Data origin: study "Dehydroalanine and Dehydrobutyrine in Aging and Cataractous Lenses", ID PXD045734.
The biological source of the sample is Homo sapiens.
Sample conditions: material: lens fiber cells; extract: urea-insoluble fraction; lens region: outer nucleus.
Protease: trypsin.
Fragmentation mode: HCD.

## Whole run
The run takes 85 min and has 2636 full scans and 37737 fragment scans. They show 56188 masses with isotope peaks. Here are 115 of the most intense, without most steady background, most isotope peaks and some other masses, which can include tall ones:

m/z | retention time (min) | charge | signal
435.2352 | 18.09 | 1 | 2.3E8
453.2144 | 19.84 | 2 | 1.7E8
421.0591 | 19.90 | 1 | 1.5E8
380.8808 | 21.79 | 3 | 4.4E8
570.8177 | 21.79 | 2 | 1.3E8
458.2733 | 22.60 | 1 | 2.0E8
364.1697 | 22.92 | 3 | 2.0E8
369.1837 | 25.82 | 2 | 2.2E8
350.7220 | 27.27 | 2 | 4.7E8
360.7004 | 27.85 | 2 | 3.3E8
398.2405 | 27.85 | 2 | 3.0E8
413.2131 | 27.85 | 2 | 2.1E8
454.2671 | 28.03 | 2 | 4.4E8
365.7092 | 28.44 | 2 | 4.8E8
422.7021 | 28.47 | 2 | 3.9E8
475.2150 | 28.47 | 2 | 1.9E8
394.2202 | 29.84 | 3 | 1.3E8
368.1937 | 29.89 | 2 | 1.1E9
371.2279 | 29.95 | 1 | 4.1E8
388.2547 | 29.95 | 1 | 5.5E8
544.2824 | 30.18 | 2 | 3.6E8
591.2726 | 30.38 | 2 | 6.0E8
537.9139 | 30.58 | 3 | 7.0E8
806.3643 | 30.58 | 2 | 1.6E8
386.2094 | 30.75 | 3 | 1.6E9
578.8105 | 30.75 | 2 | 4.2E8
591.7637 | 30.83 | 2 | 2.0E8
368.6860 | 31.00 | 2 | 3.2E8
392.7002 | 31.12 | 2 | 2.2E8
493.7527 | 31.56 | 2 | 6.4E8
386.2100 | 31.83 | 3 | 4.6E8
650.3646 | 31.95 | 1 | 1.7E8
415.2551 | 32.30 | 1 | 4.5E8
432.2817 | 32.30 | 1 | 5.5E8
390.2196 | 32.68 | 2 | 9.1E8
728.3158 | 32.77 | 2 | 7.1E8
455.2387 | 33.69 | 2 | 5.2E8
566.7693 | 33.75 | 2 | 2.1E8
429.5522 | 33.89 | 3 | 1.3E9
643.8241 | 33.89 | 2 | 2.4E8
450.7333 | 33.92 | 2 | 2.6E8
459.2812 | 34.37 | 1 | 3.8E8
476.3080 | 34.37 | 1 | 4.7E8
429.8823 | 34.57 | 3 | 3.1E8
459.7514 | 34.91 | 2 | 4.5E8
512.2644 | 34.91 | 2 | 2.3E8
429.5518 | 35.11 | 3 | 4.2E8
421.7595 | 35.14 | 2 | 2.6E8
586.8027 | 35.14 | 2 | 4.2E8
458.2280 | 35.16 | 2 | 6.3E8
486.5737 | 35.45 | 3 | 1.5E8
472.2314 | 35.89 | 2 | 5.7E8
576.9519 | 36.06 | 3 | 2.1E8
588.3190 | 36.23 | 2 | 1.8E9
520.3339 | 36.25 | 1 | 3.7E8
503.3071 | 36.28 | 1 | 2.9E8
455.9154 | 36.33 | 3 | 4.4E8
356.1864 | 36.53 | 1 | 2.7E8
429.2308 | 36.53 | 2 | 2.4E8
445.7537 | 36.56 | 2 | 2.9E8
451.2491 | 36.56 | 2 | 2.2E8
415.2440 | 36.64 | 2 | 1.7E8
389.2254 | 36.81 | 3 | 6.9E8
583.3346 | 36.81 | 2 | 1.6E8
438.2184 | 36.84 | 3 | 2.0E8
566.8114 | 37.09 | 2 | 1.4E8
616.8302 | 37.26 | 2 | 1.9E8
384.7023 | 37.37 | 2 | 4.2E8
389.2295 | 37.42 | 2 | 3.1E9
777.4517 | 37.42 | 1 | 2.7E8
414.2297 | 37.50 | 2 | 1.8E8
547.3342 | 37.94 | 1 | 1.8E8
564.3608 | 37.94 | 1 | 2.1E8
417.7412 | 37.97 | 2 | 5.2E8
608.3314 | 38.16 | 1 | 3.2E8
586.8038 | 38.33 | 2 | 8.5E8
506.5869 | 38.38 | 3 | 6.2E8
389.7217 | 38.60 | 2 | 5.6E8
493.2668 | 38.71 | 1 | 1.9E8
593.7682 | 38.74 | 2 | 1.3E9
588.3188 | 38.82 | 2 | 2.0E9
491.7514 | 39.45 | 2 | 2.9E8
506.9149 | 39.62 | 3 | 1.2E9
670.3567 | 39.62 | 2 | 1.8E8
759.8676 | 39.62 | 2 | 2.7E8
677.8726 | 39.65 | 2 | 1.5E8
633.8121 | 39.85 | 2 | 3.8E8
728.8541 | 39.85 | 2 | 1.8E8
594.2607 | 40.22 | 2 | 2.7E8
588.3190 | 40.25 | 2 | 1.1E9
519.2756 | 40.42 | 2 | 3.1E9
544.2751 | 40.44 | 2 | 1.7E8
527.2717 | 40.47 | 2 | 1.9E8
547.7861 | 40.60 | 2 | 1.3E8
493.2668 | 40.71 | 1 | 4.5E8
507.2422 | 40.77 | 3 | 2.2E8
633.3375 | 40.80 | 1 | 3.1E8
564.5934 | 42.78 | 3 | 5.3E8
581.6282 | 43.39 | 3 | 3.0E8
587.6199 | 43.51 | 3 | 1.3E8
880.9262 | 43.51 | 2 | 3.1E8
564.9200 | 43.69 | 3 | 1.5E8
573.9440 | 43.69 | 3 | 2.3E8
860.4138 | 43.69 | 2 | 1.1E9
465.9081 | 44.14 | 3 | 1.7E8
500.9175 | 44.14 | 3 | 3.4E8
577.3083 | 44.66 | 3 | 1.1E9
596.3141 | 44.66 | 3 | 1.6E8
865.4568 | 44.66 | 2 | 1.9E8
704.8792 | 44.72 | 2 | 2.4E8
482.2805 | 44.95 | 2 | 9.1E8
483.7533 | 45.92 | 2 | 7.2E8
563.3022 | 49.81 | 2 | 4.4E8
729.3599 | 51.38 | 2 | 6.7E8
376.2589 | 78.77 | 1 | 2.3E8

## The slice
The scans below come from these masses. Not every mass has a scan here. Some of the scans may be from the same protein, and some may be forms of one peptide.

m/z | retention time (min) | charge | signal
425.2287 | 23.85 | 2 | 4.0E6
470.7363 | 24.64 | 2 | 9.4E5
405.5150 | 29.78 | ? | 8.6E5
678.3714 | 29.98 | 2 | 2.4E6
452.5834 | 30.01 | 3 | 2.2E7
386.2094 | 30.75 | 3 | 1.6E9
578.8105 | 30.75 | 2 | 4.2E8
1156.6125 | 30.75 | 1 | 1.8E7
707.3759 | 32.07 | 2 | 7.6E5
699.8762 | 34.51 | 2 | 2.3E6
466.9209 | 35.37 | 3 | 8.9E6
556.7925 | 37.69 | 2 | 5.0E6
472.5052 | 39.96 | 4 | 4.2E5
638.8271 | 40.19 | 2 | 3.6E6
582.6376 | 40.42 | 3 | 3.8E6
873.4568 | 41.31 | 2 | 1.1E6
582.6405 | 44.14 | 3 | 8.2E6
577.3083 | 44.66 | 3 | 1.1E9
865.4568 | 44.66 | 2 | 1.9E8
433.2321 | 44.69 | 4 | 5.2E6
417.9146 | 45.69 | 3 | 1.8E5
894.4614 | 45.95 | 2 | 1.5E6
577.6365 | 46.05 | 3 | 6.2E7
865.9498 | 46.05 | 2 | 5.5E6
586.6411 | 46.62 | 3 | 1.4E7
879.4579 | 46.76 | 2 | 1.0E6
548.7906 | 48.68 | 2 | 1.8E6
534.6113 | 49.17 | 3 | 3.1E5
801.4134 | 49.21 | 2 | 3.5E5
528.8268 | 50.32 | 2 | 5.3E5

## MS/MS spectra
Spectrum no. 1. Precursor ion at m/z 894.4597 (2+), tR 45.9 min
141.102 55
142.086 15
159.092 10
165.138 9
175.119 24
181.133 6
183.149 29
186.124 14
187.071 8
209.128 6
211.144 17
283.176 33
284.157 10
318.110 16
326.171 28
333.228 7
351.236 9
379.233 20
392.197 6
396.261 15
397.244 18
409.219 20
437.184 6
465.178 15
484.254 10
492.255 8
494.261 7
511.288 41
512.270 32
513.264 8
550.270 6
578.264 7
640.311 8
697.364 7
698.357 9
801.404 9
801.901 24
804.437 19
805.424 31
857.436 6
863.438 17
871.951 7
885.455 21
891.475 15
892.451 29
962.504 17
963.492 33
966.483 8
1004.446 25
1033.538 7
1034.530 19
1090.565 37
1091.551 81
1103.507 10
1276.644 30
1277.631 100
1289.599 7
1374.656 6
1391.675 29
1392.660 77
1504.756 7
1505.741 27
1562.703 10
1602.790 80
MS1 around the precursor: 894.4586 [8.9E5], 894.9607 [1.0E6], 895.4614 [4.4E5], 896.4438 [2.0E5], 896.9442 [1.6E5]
Interpreted peaks: y1 (175.119), y3 (409.219), y7 (804.437), y8 (891.475), y9 (962.504), y10 (1033.538), y11 (1090.565), y12 (1276.644), y13 (1391.675), y14 (1504.756), y15^2 (801.404), b2 (284.157), b3 (397.244), b4 (512.270), b5 (698.357), y3-NH3 (392.197), y13-NH3 (1374.656), b3-H2O (379.233), b4-H2O (494.261), prec-H2O^2 (885.455), internal PID (326.171), internal PIDWGA (640.311), immonium W (159.092)
Best hit: K[Carboxymethyl]PIDWGAASPAVQSFR, probability 0.75; or other, probability 0.25

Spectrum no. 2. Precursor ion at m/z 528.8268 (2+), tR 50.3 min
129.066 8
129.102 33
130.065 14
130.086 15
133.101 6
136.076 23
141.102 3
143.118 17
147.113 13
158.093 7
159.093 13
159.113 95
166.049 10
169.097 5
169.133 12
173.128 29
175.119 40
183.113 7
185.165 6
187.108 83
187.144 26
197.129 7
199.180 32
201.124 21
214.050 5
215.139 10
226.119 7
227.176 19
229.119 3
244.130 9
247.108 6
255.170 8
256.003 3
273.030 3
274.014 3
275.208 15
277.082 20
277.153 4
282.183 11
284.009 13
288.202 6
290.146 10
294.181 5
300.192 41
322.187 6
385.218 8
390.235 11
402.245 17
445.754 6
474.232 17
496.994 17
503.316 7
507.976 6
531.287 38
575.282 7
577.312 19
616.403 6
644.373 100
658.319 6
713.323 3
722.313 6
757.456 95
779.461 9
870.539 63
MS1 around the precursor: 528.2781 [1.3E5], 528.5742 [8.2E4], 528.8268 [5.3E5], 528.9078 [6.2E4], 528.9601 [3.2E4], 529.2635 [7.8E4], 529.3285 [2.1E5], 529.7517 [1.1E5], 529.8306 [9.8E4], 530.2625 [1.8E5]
Interpreted peaks: y1 (175.119), y2 (288.202), y3 (402.245), y4 (531.287), y5 (644.373), y6 (757.456), y7 (870.539), b2 (187.108), b3 (300.192), y1-NH3 (158.093), y3-NH3 (385.218), b2-H2O (169.097), b3-H2O (282.183), a2 (159.113), internal IL-CO (199.180), internal IL (227.176)
Best hit: SVILLENLR, probability 0.99

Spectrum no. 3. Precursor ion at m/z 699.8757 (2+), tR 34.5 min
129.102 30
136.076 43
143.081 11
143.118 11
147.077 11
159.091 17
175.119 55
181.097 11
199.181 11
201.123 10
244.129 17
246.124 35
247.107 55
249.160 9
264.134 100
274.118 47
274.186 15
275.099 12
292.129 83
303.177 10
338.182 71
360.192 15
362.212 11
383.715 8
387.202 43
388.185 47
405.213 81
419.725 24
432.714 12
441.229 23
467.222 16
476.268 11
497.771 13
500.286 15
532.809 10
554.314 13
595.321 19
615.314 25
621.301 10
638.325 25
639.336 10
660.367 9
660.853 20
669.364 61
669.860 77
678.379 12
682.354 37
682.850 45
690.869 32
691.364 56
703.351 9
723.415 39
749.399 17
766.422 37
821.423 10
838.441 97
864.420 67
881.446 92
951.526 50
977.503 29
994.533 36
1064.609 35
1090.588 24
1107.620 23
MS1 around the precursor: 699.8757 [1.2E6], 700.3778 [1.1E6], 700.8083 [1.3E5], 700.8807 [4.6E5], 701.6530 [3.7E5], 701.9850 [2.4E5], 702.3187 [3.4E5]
Interpreted peaks: y1 (175.119), y2 (338.182), y3 (467.222), y4 (638.325), y5 (766.422), y5^2 (383.715), y6 (881.446), y6^2 (441.229), y7 (994.533), y7^2 (497.771), y8 (1107.620), y8^2 (554.314), b2 (292.129), b3 (405.213), y4-NH3 (621.301), y5-NH3 (749.399), y6-NH3 (864.420), y6-NH3^2 (432.714), y7-NH3 (977.503), y8-NH3 (1090.588), b2-H2O (274.118), b2-NH3 (275.099), b3-H2O (387.202), b3-NH3 (388.185), b4-H2O (500.286), b5-H2O (615.314), a2 (264.134), prec-H2O^2 (690.869), prec-NH3^2 (691.364), internal DK (244.129), immonium Y (136.076)
Best hit: QYLLDKK[Carbamyl]EYR, probability 0.50; or QYLLDK[Carbamyl]KEYR, probability 0.40
The site of the modification is ambiguous.

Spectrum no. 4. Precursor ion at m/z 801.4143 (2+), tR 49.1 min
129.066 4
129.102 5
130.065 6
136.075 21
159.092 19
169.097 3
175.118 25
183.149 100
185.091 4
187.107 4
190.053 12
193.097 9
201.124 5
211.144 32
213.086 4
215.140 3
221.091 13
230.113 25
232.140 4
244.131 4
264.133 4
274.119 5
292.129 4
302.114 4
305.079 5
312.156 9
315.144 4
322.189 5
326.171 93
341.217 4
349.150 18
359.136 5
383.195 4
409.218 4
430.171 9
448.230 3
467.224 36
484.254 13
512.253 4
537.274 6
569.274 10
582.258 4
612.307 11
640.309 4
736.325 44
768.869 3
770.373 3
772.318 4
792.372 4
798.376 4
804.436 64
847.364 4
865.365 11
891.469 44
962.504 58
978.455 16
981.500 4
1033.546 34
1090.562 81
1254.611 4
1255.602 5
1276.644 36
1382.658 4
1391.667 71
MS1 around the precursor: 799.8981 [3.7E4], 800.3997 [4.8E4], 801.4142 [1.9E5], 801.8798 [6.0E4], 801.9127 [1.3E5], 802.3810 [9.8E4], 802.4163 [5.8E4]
Interpreted peaks: y1 (175.118), y2 (322.189), y3 (409.218), y4 (537.274), y7 (804.436), y8 (891.469), y9 (962.504), y10 (1033.546), y11 (1090.562), y12 (1276.644), y13 (1391.667), b2 (211.144), b3 (326.171), b4 (512.253), b5 (569.274), b6 (640.309), b8 (798.376), a2 (183.149), a4 (484.254), internal GA (129.066), internal PA (169.097), internal SP (185.091), internal AAS (230.113), internal DW-CO (274.119), internal DW (302.114), internal WGA (315.144), internal DWG (359.136), internal DWGA (430.171), immonium W (159.092)
Best hit: PIDWGAASPAVQSFR, probability 0.99

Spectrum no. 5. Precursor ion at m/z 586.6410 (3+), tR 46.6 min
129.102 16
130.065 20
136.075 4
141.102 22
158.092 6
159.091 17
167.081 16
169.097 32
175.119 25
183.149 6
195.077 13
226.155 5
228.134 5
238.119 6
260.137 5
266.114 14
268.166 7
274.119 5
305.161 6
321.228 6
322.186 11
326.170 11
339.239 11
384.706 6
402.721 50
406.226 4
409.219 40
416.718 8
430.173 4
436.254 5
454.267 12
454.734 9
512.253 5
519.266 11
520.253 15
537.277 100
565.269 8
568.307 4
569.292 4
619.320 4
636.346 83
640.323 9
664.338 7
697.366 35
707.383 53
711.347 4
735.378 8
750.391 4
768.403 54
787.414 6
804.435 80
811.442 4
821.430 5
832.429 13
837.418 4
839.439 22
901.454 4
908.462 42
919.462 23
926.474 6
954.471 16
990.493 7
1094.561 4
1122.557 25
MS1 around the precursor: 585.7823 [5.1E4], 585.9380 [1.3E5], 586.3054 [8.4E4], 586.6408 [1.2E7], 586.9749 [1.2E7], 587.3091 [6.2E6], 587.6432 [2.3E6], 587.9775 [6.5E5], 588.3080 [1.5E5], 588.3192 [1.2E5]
Against scan 4, this peptide measures about 156.09 Da heavier. Recurring here: that scan's y1, y2, y3, y4 and y7. Moved by the same mass: scan 4's b8 to 954.471 (b9 here).
Interpreted peaks: y1 (175.119), y2 (322.186), y3 (409.219), y4 (537.277), y5 (636.346), y6 (707.383), y7 (804.435), y7^2 (402.721), y8 (919.462), y9 (990.493), b2 (226.155), b3 (339.239), b4 (454.267), b6 (697.366), b7 (768.403), b7^2 (384.706), b8 (839.439), b9 (954.471), b11 (1122.557), y1-NH3 (158.092), y2-NH3 (305.161), y4-H2O (519.266), y4-NH3 (520.253), y4-H2O^2 (260.137), y5-NH3 (619.320), y7-NH3 (787.414), y8-H2O (901.454), b3-H2O (321.228), b4-H2O (436.254), b7-H2O (750.391), b8-H2O (821.430), a8 (811.442), a9 (926.474), a11 (1094.561), internal PA-CO (141.102), internal PA (169.097), internal VQ (228.134), internal PAV (268.166), internal PID (326.170), internal DWGA (430.173), internal PIDW (512.253), immonium W (159.091)
Best hit: KPIDWGAAS[Formyl]PAVQSFR, probability 0.90

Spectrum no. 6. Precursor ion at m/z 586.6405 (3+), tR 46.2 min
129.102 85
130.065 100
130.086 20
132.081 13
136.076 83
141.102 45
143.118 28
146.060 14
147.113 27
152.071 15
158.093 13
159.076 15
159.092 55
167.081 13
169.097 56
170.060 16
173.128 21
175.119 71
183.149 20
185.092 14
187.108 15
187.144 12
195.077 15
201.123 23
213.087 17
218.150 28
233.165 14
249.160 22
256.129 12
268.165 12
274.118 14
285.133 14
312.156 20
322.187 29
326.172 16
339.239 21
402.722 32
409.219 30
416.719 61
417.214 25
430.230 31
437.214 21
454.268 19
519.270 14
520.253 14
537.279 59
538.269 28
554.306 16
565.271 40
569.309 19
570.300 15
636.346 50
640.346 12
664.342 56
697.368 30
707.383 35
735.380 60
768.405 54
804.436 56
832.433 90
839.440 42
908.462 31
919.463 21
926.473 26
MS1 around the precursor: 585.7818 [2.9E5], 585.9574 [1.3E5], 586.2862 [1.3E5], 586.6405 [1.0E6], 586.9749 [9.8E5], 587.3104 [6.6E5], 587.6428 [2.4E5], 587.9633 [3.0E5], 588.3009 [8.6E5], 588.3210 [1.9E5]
Interpreted peaks: none made
Best hit: no peptide assigned

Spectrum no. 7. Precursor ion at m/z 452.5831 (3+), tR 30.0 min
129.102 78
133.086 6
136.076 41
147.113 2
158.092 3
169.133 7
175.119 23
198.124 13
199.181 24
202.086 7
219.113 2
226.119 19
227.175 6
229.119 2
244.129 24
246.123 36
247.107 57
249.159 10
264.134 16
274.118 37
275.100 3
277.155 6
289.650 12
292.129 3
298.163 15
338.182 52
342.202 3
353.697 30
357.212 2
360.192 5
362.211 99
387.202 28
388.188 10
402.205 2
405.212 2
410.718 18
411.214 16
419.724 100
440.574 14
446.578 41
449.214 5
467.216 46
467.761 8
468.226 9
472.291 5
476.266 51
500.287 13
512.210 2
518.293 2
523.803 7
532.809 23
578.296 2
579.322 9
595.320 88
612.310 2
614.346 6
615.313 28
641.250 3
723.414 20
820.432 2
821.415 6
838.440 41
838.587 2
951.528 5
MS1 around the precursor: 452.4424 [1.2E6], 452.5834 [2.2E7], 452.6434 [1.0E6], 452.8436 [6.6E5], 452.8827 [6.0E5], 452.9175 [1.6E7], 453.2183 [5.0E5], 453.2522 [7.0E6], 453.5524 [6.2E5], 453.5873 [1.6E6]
Interpreted peaks: y1 (175.119), y2 (338.182), y4 (595.320), y4^2 (298.163), y5 (723.414), y5^2 (362.211), y6 (838.440), y6^2 (419.724), y7 (951.528), y7^2 (476.266), y8^2 (532.809), y9^2 (614.346), b2 (292.129), b3 (405.212), b4 (518.293), y1-NH3 (158.092), y3-H2O (449.214), y4-NH3 (578.296), y4-NH3^2 (289.650), y5-NH3^2 (353.697), y6-H2O (820.432), y6-NH3 (821.415), y6-H2O^2 (410.718), y6-NH3^2 (411.214), y8-H2O^2 (523.803), b2-H2O (274.118), b2-NH3 (275.100), b3-H2O (387.202), b3-NH3 (388.188), b4-H2O (500.287), b5-H2O (615.313), a2 (264.134), prec-H2O^3 (446.578), internal LL-CO (199.181), internal LL (227.175), internal LD (229.119), internal DK (244.129), internal YL-CO (249.159), internal YL (277.155), internal LLD (342.202), internal LDK (357.212), immonium Y (136.076)
Best hit: QYLLDKKEYR, probability 0.99

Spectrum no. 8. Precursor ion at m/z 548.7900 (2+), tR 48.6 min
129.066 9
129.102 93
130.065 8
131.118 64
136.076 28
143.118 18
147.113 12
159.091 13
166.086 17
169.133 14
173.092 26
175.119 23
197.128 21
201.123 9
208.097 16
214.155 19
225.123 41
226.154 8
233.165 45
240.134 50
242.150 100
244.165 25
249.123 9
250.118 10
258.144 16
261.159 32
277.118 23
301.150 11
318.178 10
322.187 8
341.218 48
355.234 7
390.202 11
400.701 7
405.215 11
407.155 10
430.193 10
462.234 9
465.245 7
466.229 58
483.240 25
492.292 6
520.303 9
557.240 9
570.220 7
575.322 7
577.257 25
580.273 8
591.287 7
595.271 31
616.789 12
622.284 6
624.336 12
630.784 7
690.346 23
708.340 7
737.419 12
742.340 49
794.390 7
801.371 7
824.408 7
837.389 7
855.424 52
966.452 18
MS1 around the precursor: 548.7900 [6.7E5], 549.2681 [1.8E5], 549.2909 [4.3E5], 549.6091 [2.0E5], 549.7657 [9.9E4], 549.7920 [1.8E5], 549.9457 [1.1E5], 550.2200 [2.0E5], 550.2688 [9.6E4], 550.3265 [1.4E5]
Interpreted peaks: y1 (166.086), y4 (466.229), y5 (595.271), y6 (742.340), y7 (855.424), b2 (242.150), b3 (355.234), y5-H2O (577.257), y8-NH3 (966.452), y8-H2O^2 (483.240), b2-NH3 (225.123), a2 (214.155), internal KGD (301.150), internal IFE (390.202), internal FEK (405.215), internal EKGD (430.193), internal FEKG (462.234)
Best hit: IQIFEKGDF, probability 0.99

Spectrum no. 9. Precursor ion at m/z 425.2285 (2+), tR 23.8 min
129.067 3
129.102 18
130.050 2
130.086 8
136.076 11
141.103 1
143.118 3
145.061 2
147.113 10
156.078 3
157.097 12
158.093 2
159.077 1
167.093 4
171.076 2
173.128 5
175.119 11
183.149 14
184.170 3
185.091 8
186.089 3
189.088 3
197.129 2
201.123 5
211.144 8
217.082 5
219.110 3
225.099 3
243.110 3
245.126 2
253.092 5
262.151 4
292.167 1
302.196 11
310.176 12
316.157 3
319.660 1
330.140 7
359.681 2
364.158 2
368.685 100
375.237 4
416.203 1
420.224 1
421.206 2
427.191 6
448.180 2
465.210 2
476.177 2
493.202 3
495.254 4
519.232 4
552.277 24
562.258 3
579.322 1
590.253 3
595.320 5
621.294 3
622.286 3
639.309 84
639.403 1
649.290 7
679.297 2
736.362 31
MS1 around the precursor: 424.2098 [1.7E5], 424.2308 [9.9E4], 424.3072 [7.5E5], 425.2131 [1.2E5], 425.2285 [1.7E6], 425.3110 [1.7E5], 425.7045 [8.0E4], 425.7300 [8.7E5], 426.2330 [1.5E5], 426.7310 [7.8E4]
Interpreted peaks: y1 (147.113), y2 (310.176), y4 (495.254), y5 (552.277), y6 (639.309), y7 (736.362), y7^2 (368.685), b2 (211.144), y1-H2O (129.102), y1-NH3 (130.086), y2-H2O (292.167), y3-H2O (420.224), y3-NH3 (421.206), y6-H2O (621.294), y6-NH3 (622.286), y7-H2O^2 (359.681), a2 (183.149), internal SG (145.061), internal PS-CO (157.097), internal GQ-CO (158.093), internal PS (185.091), internal GQ (186.089), internal GGQ (243.110), internal SGGQ (330.140), internal PSGGQ (427.191), internal PSGGQY (590.253), immonium Y (136.076)
Best hit: LPSGGQYK, probability 0.99

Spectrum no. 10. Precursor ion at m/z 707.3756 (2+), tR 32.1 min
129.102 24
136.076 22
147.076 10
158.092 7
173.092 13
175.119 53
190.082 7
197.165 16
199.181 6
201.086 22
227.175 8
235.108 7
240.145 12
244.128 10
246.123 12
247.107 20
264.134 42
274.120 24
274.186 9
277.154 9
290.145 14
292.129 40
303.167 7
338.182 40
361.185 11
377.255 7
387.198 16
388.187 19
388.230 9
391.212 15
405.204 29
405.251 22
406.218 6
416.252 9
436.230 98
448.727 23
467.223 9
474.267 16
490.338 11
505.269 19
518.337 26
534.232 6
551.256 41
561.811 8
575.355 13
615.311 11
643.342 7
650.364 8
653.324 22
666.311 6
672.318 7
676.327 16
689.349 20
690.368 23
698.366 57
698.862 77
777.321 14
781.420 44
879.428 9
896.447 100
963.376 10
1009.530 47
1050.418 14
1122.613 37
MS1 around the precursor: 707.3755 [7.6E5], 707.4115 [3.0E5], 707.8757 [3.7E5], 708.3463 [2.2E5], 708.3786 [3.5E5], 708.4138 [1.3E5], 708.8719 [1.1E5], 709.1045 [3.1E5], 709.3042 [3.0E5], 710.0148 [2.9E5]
Relative to scan 7, this peptide measures about 58.01 Da heavier. The peaks in common include scan 7's b2, y1 and y2. Shifted by that mass, divided by the ion's charge: scan 7's y4 to 653.324, y5 to 781.420, y5^2 to 391.212, y6 to 896.447, y6^2 to 448.727.
Interpreted peaks: y1 (175.119), y2 (338.182), y3 (467.223), y4 (653.324), y5 (781.420), y5^2 (391.212), y6 (896.447), y6^2 (448.727), y7 (1009.530), y7^2 (505.269), y8 (1122.613), y8^2 (561.811), y9^2 (643.342), b2 (292.129), b7^2 (474.267), y1-NH3 (158.092), y6-NH3 (879.428), b2-H2O (274.120), b3-H2O (387.198), b3-NH3 (388.187), b5-H2O (615.311), a2 (264.134), prec-H2O^2 (698.366), prec-NH3^2 (698.862), internal LL-CO (199.181), internal LL (227.175), internal DK (244.128), internal YL (277.154), immonium Y (136.076)
Best hit: QYLLDKK[Carboxymethyl]EYR, probability 0.75; or other, probability 0.25

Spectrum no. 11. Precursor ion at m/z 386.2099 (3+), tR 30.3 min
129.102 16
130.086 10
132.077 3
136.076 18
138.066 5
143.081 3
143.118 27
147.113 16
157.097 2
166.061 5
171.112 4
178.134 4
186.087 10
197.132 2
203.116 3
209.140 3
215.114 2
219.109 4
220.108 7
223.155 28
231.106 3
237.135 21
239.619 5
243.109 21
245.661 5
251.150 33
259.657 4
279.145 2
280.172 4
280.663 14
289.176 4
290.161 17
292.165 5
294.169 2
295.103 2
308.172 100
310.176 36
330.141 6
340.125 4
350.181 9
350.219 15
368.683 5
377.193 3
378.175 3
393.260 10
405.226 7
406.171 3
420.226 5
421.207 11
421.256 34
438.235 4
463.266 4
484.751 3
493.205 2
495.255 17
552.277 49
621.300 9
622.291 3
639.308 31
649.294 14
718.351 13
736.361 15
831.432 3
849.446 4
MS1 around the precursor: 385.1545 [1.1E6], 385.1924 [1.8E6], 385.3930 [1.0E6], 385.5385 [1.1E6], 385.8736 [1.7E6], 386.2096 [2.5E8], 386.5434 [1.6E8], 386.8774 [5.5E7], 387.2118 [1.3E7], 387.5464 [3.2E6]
Against scan 9, the neutral mass is about 307.17 Da heavier. The peaks in common include that scan's y1, y2, y4, y5, y6, y7 and y7^2.
Interpreted peaks: y1 (147.113), y2 (310.176), y3 (438.235), y4 (495.255), y5 (552.277), y6 (639.308), y7 (736.361), y7^2 (368.683), y8 (849.446), b2 (171.112), b3 (308.172), b4 (421.256), b5^2 (259.657), y1-H2O (129.102), y1-NH3 (130.086), y2-H2O (292.165), y3-H2O (420.226), y3-NH3 (421.207), y4-NH3^2 (239.619), y6-H2O (621.300), y7-H2O (718.351), y8-H2O (831.432), y9-H2O^2 (484.751), b3-H2O (290.161), b6-H2O^2 (294.169), a2 (143.118), a4 (393.260), internal GQ (186.087), internal VH-CO (209.140), internal HL-CO (223.155), internal VH (237.135), internal GGQ (243.109), internal HL (251.150), internal SGGQ (330.141), internal VHL (350.219), internal GGQY (406.171), immonium Y (136.076)
Best hit: AVHLPSGGQYK, probability 0.99

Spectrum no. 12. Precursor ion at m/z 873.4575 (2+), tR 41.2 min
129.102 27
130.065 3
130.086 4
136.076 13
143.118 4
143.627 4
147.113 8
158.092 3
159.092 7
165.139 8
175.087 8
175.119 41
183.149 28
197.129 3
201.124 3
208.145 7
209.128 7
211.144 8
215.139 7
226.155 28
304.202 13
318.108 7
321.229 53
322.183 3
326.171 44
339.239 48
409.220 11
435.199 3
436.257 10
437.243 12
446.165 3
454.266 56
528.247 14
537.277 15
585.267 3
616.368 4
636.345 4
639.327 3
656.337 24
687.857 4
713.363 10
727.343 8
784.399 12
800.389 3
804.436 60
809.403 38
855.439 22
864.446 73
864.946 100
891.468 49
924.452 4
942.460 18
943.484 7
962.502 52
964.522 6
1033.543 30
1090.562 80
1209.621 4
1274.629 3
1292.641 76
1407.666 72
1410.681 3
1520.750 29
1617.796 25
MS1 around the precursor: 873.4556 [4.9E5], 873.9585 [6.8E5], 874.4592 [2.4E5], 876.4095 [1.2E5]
Against scan 5, the neutral mass is about 12.00 Da lighter. The peaks in common include scan 5's b2, b3, b4, y1, y3, y4, y5 and y7. Shifted by that mass: scan 5's b9 to 942.460.
Interpreted peaks: y1 (175.119), y3 (409.220), y4 (537.277), y5 (636.345), y7 (804.436), y8 (891.468), y9 (962.502), y10 (1033.543), y11 (1090.562), y12 (1292.641), y13 (1407.666), y14 (1520.750), y15 (1617.796), y15^2 (809.403), b2 (226.155), b3 (339.239), b4 (454.266), b5 (656.337), b6 (713.363), b7 (784.399), b8 (855.439), b9 (942.460), b12 (1209.621), y1-NH3 (158.092), y12-H2O (1274.629), b2-H2O (208.145), b2-NH3 (209.128), b3-H2O (321.229), b4-H2O (436.257), b4-NH3 (437.243), b9-H2O (924.452), prec-H2O^2 (864.446), prec-NH3^2 (864.946), internal PI-CO (183.149), internal PI (211.144), internal DW[Oxidation] (318.108), internal PID (326.171), internal DW[Oxidation]GA (446.165), internal PIDW[Oxidation] (528.247), internal PIDW[Oxidation]G (585.267), immonium W (159.092)
Best hit: KPIDW[Oxidation]GAASPAVQSFR, probability 0.90

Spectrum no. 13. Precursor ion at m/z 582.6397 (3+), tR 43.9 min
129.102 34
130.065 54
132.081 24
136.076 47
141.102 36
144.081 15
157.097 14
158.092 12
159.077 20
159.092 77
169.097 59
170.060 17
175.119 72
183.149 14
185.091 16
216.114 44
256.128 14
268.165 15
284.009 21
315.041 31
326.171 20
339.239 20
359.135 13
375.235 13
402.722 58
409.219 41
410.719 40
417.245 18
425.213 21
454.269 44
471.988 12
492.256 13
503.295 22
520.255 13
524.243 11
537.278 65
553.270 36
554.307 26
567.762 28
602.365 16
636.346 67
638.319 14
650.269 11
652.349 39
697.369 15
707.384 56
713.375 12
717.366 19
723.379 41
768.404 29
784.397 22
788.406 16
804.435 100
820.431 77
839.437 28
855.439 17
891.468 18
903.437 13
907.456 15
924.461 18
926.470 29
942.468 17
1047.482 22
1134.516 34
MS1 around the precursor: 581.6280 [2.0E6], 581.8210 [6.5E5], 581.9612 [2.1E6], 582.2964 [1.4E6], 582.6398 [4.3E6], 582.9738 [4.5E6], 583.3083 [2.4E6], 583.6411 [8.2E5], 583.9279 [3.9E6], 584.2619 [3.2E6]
Interpreted peaks: y1 (175.119), y3 (409.219), y4 (537.278), y5 (636.346), y6 (707.384), y7 (804.435), y7^2 (402.722), y8 (891.468), b3 (339.239), b4 (454.269), b7 (784.397), b8 (855.439), b9 (942.468), y1-NH3 (158.092), b9-H2O (924.461), internal ASP (256.128), internal PAV (268.165), internal PID (326.171), immonium W (159.092)
Best hit: KPIDW[Oxidation]GAASPAVQSFR, probability 0.25; or KPIDWGAASP[Oxidation]AVQSFR, probability 0.25; or other, probability 0.50
The site of the modification is ambiguous.

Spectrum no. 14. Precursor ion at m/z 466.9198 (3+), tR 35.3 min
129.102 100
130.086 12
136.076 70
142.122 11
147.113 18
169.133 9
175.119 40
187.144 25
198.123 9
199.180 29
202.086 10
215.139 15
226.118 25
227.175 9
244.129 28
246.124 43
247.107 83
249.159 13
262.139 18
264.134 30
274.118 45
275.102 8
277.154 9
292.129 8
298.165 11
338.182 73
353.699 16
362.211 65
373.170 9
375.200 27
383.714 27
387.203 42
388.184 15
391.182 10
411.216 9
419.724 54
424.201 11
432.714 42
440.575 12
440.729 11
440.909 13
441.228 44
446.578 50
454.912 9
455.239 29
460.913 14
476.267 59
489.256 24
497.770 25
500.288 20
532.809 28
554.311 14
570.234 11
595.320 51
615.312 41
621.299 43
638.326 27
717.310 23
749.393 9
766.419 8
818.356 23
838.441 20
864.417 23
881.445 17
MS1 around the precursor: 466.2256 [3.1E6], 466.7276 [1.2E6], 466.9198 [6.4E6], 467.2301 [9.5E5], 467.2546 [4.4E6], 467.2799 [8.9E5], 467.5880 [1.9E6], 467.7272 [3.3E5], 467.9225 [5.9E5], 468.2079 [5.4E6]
Relative to scan 7, this peptide measures about 43.01 Da heavier. Shared peaks include scan 7's b2, y1, y2, y4 and y4^2. Shifted by that mass, divided by the ion's charge: scan 7's y5 to 766.419, y5^2 to 383.714, y6 to 881.445, y6^2 to 441.228, y7^2 to 497.770.
Interpreted peaks: y1 (175.119), y2 (338.182), y4 (595.320), y4^2 (298.165), y5 (766.419), y5^2 (383.714), y6 (881.445), y6^2 (441.228), y7^2 (497.770), y8^2 (554.311), b2 (292.129), y5-NH3 (749.393), y5-NH3^2 (375.200), y6-NH3 (864.417), y6-NH3^2 (432.714), y7-NH3^2 (489.256), b2-H2O (274.118), b2-NH3 (275.102), b3-H2O (387.203), b3-NH3 (388.184), b4-H2O (500.288), b5-H2O (615.312), a2 (264.134), prec-H2O^3 (460.913), internal LL-CO (199.180), internal LL (227.175), internal YL-CO (249.159), internal YL (277.154), immonium Y (136.076)
Best hit: QYLLDK[Carbamyl]KEYR, probability 0.65; or QYLLDKK[Carbamyl]EYR, probability 0.25
The site of the modification is ambiguous.

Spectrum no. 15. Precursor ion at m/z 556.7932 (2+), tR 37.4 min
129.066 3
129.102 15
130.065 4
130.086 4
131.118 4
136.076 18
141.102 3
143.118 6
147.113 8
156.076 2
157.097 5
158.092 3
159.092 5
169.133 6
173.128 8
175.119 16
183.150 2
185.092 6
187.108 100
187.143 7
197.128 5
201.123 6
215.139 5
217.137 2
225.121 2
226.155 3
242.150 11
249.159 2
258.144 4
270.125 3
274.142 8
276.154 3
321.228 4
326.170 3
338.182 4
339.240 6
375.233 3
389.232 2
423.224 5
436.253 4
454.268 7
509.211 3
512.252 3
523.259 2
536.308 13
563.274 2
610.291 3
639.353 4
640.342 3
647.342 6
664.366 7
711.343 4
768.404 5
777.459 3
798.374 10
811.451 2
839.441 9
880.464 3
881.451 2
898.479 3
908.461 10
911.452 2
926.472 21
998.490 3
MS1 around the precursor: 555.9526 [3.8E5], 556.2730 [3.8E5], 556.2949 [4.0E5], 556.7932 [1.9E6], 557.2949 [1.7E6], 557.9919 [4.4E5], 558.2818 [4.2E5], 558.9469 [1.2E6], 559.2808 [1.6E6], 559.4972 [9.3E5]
Relative to scan 12, the neutral mass is about 633.33 Da lighter. Recurring here: that scan's b2, b3 and b4.
Interpreted peaks: y2 (187.108), y3 (274.142), b2 (226.155), b3 (339.240), b4 (454.268), b5 (640.342), b7 (768.404), b8 (839.441), b9 (926.472), b3-H2O (321.228), b4-H2O (436.253), b9-H2O (908.461), a8 (811.451), a9 (898.479), internal GA (129.066), internal SP-CO (157.097), internal SP (185.092), internal PID (326.170), internal PIDW (512.252), immonium W (159.092)
Best hit: KPIDWGAASPA, probability 0.99

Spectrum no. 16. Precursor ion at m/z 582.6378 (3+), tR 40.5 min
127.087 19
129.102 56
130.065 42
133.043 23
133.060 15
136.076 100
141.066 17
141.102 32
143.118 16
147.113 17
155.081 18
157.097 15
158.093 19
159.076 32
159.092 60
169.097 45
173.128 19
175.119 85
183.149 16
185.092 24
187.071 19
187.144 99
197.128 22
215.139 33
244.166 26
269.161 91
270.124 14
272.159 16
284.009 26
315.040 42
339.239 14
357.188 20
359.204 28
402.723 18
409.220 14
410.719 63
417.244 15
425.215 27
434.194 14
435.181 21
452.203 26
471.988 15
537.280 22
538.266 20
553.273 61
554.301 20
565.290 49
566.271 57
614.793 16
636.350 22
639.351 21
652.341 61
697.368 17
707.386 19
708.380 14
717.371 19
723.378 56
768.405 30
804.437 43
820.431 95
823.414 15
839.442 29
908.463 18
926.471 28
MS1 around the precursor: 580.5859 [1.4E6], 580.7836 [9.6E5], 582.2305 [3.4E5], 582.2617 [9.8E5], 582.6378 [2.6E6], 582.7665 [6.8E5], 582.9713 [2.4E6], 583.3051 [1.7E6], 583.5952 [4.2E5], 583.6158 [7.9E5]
Interpreted peaks: none made
Best hit: unidentified

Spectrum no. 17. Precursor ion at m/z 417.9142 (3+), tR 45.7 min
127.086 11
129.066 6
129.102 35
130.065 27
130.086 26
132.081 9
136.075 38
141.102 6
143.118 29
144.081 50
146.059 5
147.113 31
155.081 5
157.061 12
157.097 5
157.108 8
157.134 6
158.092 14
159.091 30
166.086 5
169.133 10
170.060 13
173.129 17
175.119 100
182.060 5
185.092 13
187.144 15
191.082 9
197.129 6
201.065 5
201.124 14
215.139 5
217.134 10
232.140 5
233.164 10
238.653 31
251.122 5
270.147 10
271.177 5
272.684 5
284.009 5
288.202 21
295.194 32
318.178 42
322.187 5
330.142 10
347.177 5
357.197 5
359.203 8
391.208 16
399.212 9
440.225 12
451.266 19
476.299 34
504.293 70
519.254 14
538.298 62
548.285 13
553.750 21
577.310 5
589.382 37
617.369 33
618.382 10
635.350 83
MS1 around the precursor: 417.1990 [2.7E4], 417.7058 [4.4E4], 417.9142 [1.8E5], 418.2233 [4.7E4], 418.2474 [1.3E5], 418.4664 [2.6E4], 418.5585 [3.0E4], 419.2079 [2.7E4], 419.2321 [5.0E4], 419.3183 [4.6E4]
Interpreted peaks: y1 (175.119), y2 (288.202), y3 (451.266), y4 (538.298), y5 (635.350), y5^2 (318.178), b3 (391.208), b4 (504.293), y1-H2O (157.108), y1-NH3 (158.092), y2-NH3 (271.177), b2-NH3^2 (144.081), a4 (476.299), internal PS-CO (157.097), internal SL-CO (173.129), internal PS (185.092), internal SL (201.124), immonium Y (136.075)
Best hit: FRSLIPSYIR, probability 0.99

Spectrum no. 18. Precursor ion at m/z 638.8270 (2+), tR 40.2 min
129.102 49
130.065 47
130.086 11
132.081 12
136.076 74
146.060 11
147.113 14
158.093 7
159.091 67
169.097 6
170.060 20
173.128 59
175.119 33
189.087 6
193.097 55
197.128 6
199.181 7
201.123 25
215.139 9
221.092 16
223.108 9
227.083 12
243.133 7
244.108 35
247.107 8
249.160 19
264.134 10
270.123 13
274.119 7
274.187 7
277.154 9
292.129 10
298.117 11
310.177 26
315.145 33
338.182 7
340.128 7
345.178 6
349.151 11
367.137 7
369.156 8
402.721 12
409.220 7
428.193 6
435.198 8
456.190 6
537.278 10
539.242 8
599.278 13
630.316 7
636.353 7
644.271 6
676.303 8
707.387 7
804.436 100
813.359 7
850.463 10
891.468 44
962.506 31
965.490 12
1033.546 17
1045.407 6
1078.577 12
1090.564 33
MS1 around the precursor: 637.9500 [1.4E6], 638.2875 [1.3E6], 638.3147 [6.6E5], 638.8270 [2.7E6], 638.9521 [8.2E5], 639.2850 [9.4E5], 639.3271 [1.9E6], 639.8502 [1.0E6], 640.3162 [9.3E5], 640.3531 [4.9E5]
Against scan 4, the neutral mass is about 325.17 Da lighter. The peaks in common include that scan's y1, y3, y4, y7, y8, y9, y10 and y11.
Interpreted peaks: y1 (175.119), y3 (409.220), y4 (537.278), y5 (636.353), y6 (707.387), y7 (804.436), y7^2 (402.721), y8 (891.468), y9 (962.506), y10 (1033.546), y11 (1090.564), b2 (244.108), b3 (315.145), y1-NH3 (158.093), prec-NH3^2 (630.316), immonium W (159.091)
Best hit: WGAASPAVQSFR, probability 0.99

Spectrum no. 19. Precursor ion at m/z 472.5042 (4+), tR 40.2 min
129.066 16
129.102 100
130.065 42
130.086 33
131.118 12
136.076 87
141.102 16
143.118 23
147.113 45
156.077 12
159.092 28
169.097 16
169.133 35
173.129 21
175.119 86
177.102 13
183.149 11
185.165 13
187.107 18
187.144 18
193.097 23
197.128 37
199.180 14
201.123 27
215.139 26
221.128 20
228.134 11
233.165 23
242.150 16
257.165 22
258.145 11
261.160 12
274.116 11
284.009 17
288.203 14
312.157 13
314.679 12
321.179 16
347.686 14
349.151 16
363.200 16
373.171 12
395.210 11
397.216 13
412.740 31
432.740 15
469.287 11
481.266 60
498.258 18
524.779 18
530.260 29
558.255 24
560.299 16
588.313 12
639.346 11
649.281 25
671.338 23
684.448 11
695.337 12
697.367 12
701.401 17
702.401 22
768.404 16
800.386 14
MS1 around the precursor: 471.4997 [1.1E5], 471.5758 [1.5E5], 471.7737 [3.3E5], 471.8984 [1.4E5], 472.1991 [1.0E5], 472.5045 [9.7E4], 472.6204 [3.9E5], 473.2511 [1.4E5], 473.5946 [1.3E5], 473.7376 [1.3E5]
Against scan 5, this peptide measures about 129.09 Da heavier. Recurring here: scan 5's b6, b7 and y1.
Interpreted peaks: y1 (175.119), y5^2 (347.686), y6^2 (397.216), y7^2 (432.740), y8^2 (481.266), y8^3 (321.179), y9^2 (524.779), y10^2 (560.299), b6 (697.367), b7 (768.404), b12-H2O^2 (588.313), immonium W (159.092)
Best hit: KPIDWGAASPAVQ[Deamidated]SFRR, probability 0.95

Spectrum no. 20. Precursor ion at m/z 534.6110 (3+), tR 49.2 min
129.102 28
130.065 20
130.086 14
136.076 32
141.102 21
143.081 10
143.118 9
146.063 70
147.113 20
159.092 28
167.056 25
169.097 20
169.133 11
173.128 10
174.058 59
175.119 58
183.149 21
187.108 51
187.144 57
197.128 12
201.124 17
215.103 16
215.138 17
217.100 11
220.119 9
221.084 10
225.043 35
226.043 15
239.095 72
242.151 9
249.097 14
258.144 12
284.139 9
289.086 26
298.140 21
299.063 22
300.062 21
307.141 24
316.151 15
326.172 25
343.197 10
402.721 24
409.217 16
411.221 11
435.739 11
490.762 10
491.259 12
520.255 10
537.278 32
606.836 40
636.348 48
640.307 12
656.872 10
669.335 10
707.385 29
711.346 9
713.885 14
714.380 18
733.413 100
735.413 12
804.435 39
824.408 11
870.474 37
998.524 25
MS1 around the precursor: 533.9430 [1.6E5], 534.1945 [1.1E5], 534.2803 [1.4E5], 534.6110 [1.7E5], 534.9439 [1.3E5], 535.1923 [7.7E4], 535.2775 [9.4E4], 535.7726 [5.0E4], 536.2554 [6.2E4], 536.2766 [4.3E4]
The same neutral mass as scan 4, in a different charge state and at about the same time. The peaks in common include scan 4's b3, b6, y1, y3, y4 and y7.
Interpreted peaks: y1 (175.119), y3 (409.217), y4 (537.278), y5 (636.348), y6 (707.385), y7 (804.435), y7^2 (402.721), b3 (326.172), b6 (640.307), b7 (711.346), y4-NH3 (520.255), a2 (183.149), immonium W (159.092)
Best hit: PIDWGAASPAVQSFR, probability 0.99

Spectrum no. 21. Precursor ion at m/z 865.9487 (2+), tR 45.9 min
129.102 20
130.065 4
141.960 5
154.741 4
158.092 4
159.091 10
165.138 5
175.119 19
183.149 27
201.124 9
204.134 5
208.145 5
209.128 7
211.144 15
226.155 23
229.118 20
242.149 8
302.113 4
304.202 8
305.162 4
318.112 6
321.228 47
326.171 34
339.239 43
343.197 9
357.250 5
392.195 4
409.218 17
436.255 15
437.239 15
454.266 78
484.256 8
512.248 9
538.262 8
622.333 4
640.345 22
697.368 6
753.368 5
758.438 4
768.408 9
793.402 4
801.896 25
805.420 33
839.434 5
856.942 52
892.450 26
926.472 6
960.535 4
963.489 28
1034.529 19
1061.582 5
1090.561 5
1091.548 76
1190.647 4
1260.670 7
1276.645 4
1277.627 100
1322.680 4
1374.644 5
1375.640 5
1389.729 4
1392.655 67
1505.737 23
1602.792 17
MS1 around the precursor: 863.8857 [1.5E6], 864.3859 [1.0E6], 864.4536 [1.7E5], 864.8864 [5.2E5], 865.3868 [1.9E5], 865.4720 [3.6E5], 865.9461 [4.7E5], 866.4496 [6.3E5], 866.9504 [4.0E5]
Against scan 19, this peptide measures about 156.10 Da lighter. Shared peaks include scan 19's b6, b7 and y1.
Interpreted peaks: y1 (175.119), y3 (409.218), y4 (538.262), y7 (805.420), y8 (892.450), y9 (963.489), y10 (1034.529), y11 (1091.548), y12 (1277.627), y13 (1392.655), y14 (1505.737), y14^2 (753.368), y15 (1602.792), y15^2 (801.896), b2 (226.155), b3 (339.239), b4 (454.266), b5 (640.345), b6 (697.368), b7 (768.408), b8 (839.434), b9 (926.472), b13 (1322.680), y1-NH3 (158.092), y2-NH3 (305.162), y3-NH3 (392.195), y13-H2O (1374.644), b2-H2O (208.145), b2-NH3 (209.128), b3-H2O (321.228), b4-H2O (436.255), b4-NH3 (437.239), b5-H2O (622.333), prec-H2O^2 (856.942), internal PI-CO (183.149), internal ID-CO (201.124), internal PI (211.144), internal ID (229.118), internal DW (302.113), internal PID (326.171), internal PIDW (512.248), immonium W (159.091), y13-H2O+i (1375.640)
Best hit: KPIDWGAASPAVQ[Deamidated]SFR, probability 0.99

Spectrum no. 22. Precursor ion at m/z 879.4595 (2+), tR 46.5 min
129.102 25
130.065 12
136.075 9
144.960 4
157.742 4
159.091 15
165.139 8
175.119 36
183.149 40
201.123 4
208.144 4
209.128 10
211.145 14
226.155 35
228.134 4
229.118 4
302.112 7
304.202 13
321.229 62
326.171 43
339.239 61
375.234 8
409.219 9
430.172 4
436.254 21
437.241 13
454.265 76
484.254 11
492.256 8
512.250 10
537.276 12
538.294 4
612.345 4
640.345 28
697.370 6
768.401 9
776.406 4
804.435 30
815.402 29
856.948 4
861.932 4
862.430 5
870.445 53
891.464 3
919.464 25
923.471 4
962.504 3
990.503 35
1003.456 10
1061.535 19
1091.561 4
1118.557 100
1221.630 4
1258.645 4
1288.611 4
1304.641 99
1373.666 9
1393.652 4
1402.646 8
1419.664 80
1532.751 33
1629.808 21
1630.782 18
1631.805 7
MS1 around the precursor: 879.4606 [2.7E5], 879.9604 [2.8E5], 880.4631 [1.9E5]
The same neutral mass as scan 5, in a different charge state and at about the same time. Recurring here: scan 5's b6, b7, y1, y3, y4, y7, y8 and y9.
Interpreted peaks: y1 (175.119), y3 (409.219), y4 (537.276), y7 (804.435), y8 (919.464), y9 (990.503), y10 (1061.535), y11 (1118.557), y12 (1304.641), y13 (1419.664), y14 (1532.751), y15 (1629.808), y15^2 (815.402), b2 (226.155), b3 (339.239), b4 (454.265), b5 (640.345), b6 (697.370), b7 (768.401), b12 (1221.630), y13-NH3 (1402.646), b2-H2O (208.144), b2-NH3 (209.128), b3-H2O (321.229), b4-H2O (436.254), b4-NH3 (437.241), prec-H2O^2 (870.445), internal PI-CO (183.149), internal ID-CO (201.123), internal PI (211.145), internal VQ (228.134), internal ID (229.118), internal DW (302.112), internal PID (326.171), internal DWGA (430.172), internal PIDW (512.250), immonium W (159.091)
Best hit: KPIDWGAAS[Formyl]PAVQSFR, probability 0.90

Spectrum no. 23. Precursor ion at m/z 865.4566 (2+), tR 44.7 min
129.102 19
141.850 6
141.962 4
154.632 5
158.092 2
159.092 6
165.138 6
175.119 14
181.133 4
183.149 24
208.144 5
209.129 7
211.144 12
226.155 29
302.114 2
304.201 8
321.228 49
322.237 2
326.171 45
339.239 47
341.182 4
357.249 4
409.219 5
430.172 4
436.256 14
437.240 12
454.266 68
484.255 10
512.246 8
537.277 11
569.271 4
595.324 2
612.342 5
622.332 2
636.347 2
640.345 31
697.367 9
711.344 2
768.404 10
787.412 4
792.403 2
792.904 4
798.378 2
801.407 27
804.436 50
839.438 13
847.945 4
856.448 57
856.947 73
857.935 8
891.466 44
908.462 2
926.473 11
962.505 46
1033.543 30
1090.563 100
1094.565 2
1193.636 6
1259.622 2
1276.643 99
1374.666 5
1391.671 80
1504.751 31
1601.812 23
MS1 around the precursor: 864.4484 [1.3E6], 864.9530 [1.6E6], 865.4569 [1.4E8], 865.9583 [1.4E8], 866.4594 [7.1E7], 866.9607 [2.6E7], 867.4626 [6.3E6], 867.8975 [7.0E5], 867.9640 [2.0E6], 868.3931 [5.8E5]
Against scan 21, the neutral mass is about 0.98 Da lighter. Shared peaks include scan 21's b4, b5, b6, b7, b8, b9, y1 and y3. Shifted by that mass: that scan's y4 to 537.277, y7 to 804.436, y8 to 891.466, y9 to 962.505, y10 to 1033.543.
Interpreted peaks: y1 (175.119), y3 (409.219), y4 (537.277), y5 (636.347), y7 (804.436), y8 (891.466), y9 (962.505), y10 (1033.543), y11 (1090.563), y12 (1276.643), y13 (1391.671), y14 (1504.751), y15 (1601.812), y15^2 (801.407), b2 (226.155), b3 (339.239), b4 (454.266), b5 (640.345), b6 (697.367), b7 (768.404), b8 (839.438), b9 (926.473), b11 (1094.565), b12 (1193.636), y1-NH3 (158.092), y7-NH3 (787.412), y12-NH3 (1259.622), y15-H2O^2 (792.403), b2-H2O (208.144), b2-NH3 (209.129), b3-H2O (321.228), b4-H2O (436.256), b4-NH3 (437.240), b5-H2O (622.332), b9-H2O (908.462), prec-H2O^2 (856.448), prec-NH3^2 (856.947), internal PI-CO (183.149), internal PI (211.144), internal DW (302.114), internal PID (326.171), internal DWGA (430.172), internal PIDWG (569.271), immonium W (159.092)
Best hit: KPIDWGAASPAVQSFR, probability 0.99

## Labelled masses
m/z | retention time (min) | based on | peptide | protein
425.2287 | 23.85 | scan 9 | LPSGGQYK | CRYGS
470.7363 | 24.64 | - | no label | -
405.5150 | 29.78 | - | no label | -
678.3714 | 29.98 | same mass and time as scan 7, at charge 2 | QYLLDKKEYR | CRYGS
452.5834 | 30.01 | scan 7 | QYLLDKKEYR | CRYGS
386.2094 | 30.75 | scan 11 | AVHLPSGGQYK | CRYGS
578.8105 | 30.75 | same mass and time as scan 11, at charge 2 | AVHLPSGGQYK | CRYGS
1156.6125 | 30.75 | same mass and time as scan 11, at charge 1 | AVHLPSGGQYK | CRYGS
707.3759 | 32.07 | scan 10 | QYLLDKK[Carboxymethyl]EYR (uncertain) | CRYGS, if the peptide is right
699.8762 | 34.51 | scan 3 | QYLLDKK[Carbamyl]EYR (site uncertain) | CRYGS
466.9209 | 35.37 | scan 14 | QYLLDK[Carbamyl]KEYR (site uncertain) | CRYGS
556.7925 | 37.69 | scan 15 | KPIDWGAASPA | CRYGS
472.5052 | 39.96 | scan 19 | KPIDWGAASPAVQ[Deamidated]SFRR | CRYGS
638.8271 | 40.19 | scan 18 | WGAASPAVQSFR | CRYGS
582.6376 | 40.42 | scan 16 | no label | -
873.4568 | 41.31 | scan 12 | KPIDW[Oxidation]GAASPAVQSFR | CRYGS
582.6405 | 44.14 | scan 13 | KPIDW[Oxidation]GAASPAVQSFR (only a guess) | CRYGS, if the peptide is right
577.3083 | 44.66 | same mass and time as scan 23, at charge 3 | KPIDWGAASPAVQSFR | CRYGS
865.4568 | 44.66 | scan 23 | KPIDWGAASPAVQSFR | CRYGS
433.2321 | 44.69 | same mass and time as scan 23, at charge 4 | KPIDWGAASPAVQSFR | CRYGS
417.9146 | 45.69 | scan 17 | FRSLIPSYIR | RAB6A (or a close relative)
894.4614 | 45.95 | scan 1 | K[Carboxymethyl]PIDWGAASPAVQSFR (uncertain) | CRYGS, if the peptide is right
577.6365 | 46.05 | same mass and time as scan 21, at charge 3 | KPIDWGAASPAVQ[Deamidated]SFR | CRYGS
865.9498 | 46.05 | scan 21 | KPIDWGAASPAVQ[Deamidated]SFR | CRYGS
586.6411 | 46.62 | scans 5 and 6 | KPIDWGAAS[Formyl]PAVQSFR | CRYGS
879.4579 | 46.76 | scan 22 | KPIDWGAAS[Formyl]PAVQSFR | CRYGS
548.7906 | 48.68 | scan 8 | IQIFEKGDF | CRYGS
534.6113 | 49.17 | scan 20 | PIDWGAASPAVQSFR | CRYGS
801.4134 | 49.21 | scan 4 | PIDWGAASPAVQSFR | CRYGS
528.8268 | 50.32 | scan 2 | SVILLENLR | PGK1 (or a close relative)

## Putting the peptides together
- Scans 3, 4, 5, 7, 8, 9, 11, 12, 14, 15, 18, 19, 20, 21, 22 and 23: 9 peptides of Gamma-crystallin S (CRYGS, P22914). These scans cover residues 85-104 and 149-175 of its 178 residues. Scans 1, 10 and 13 may belong here too.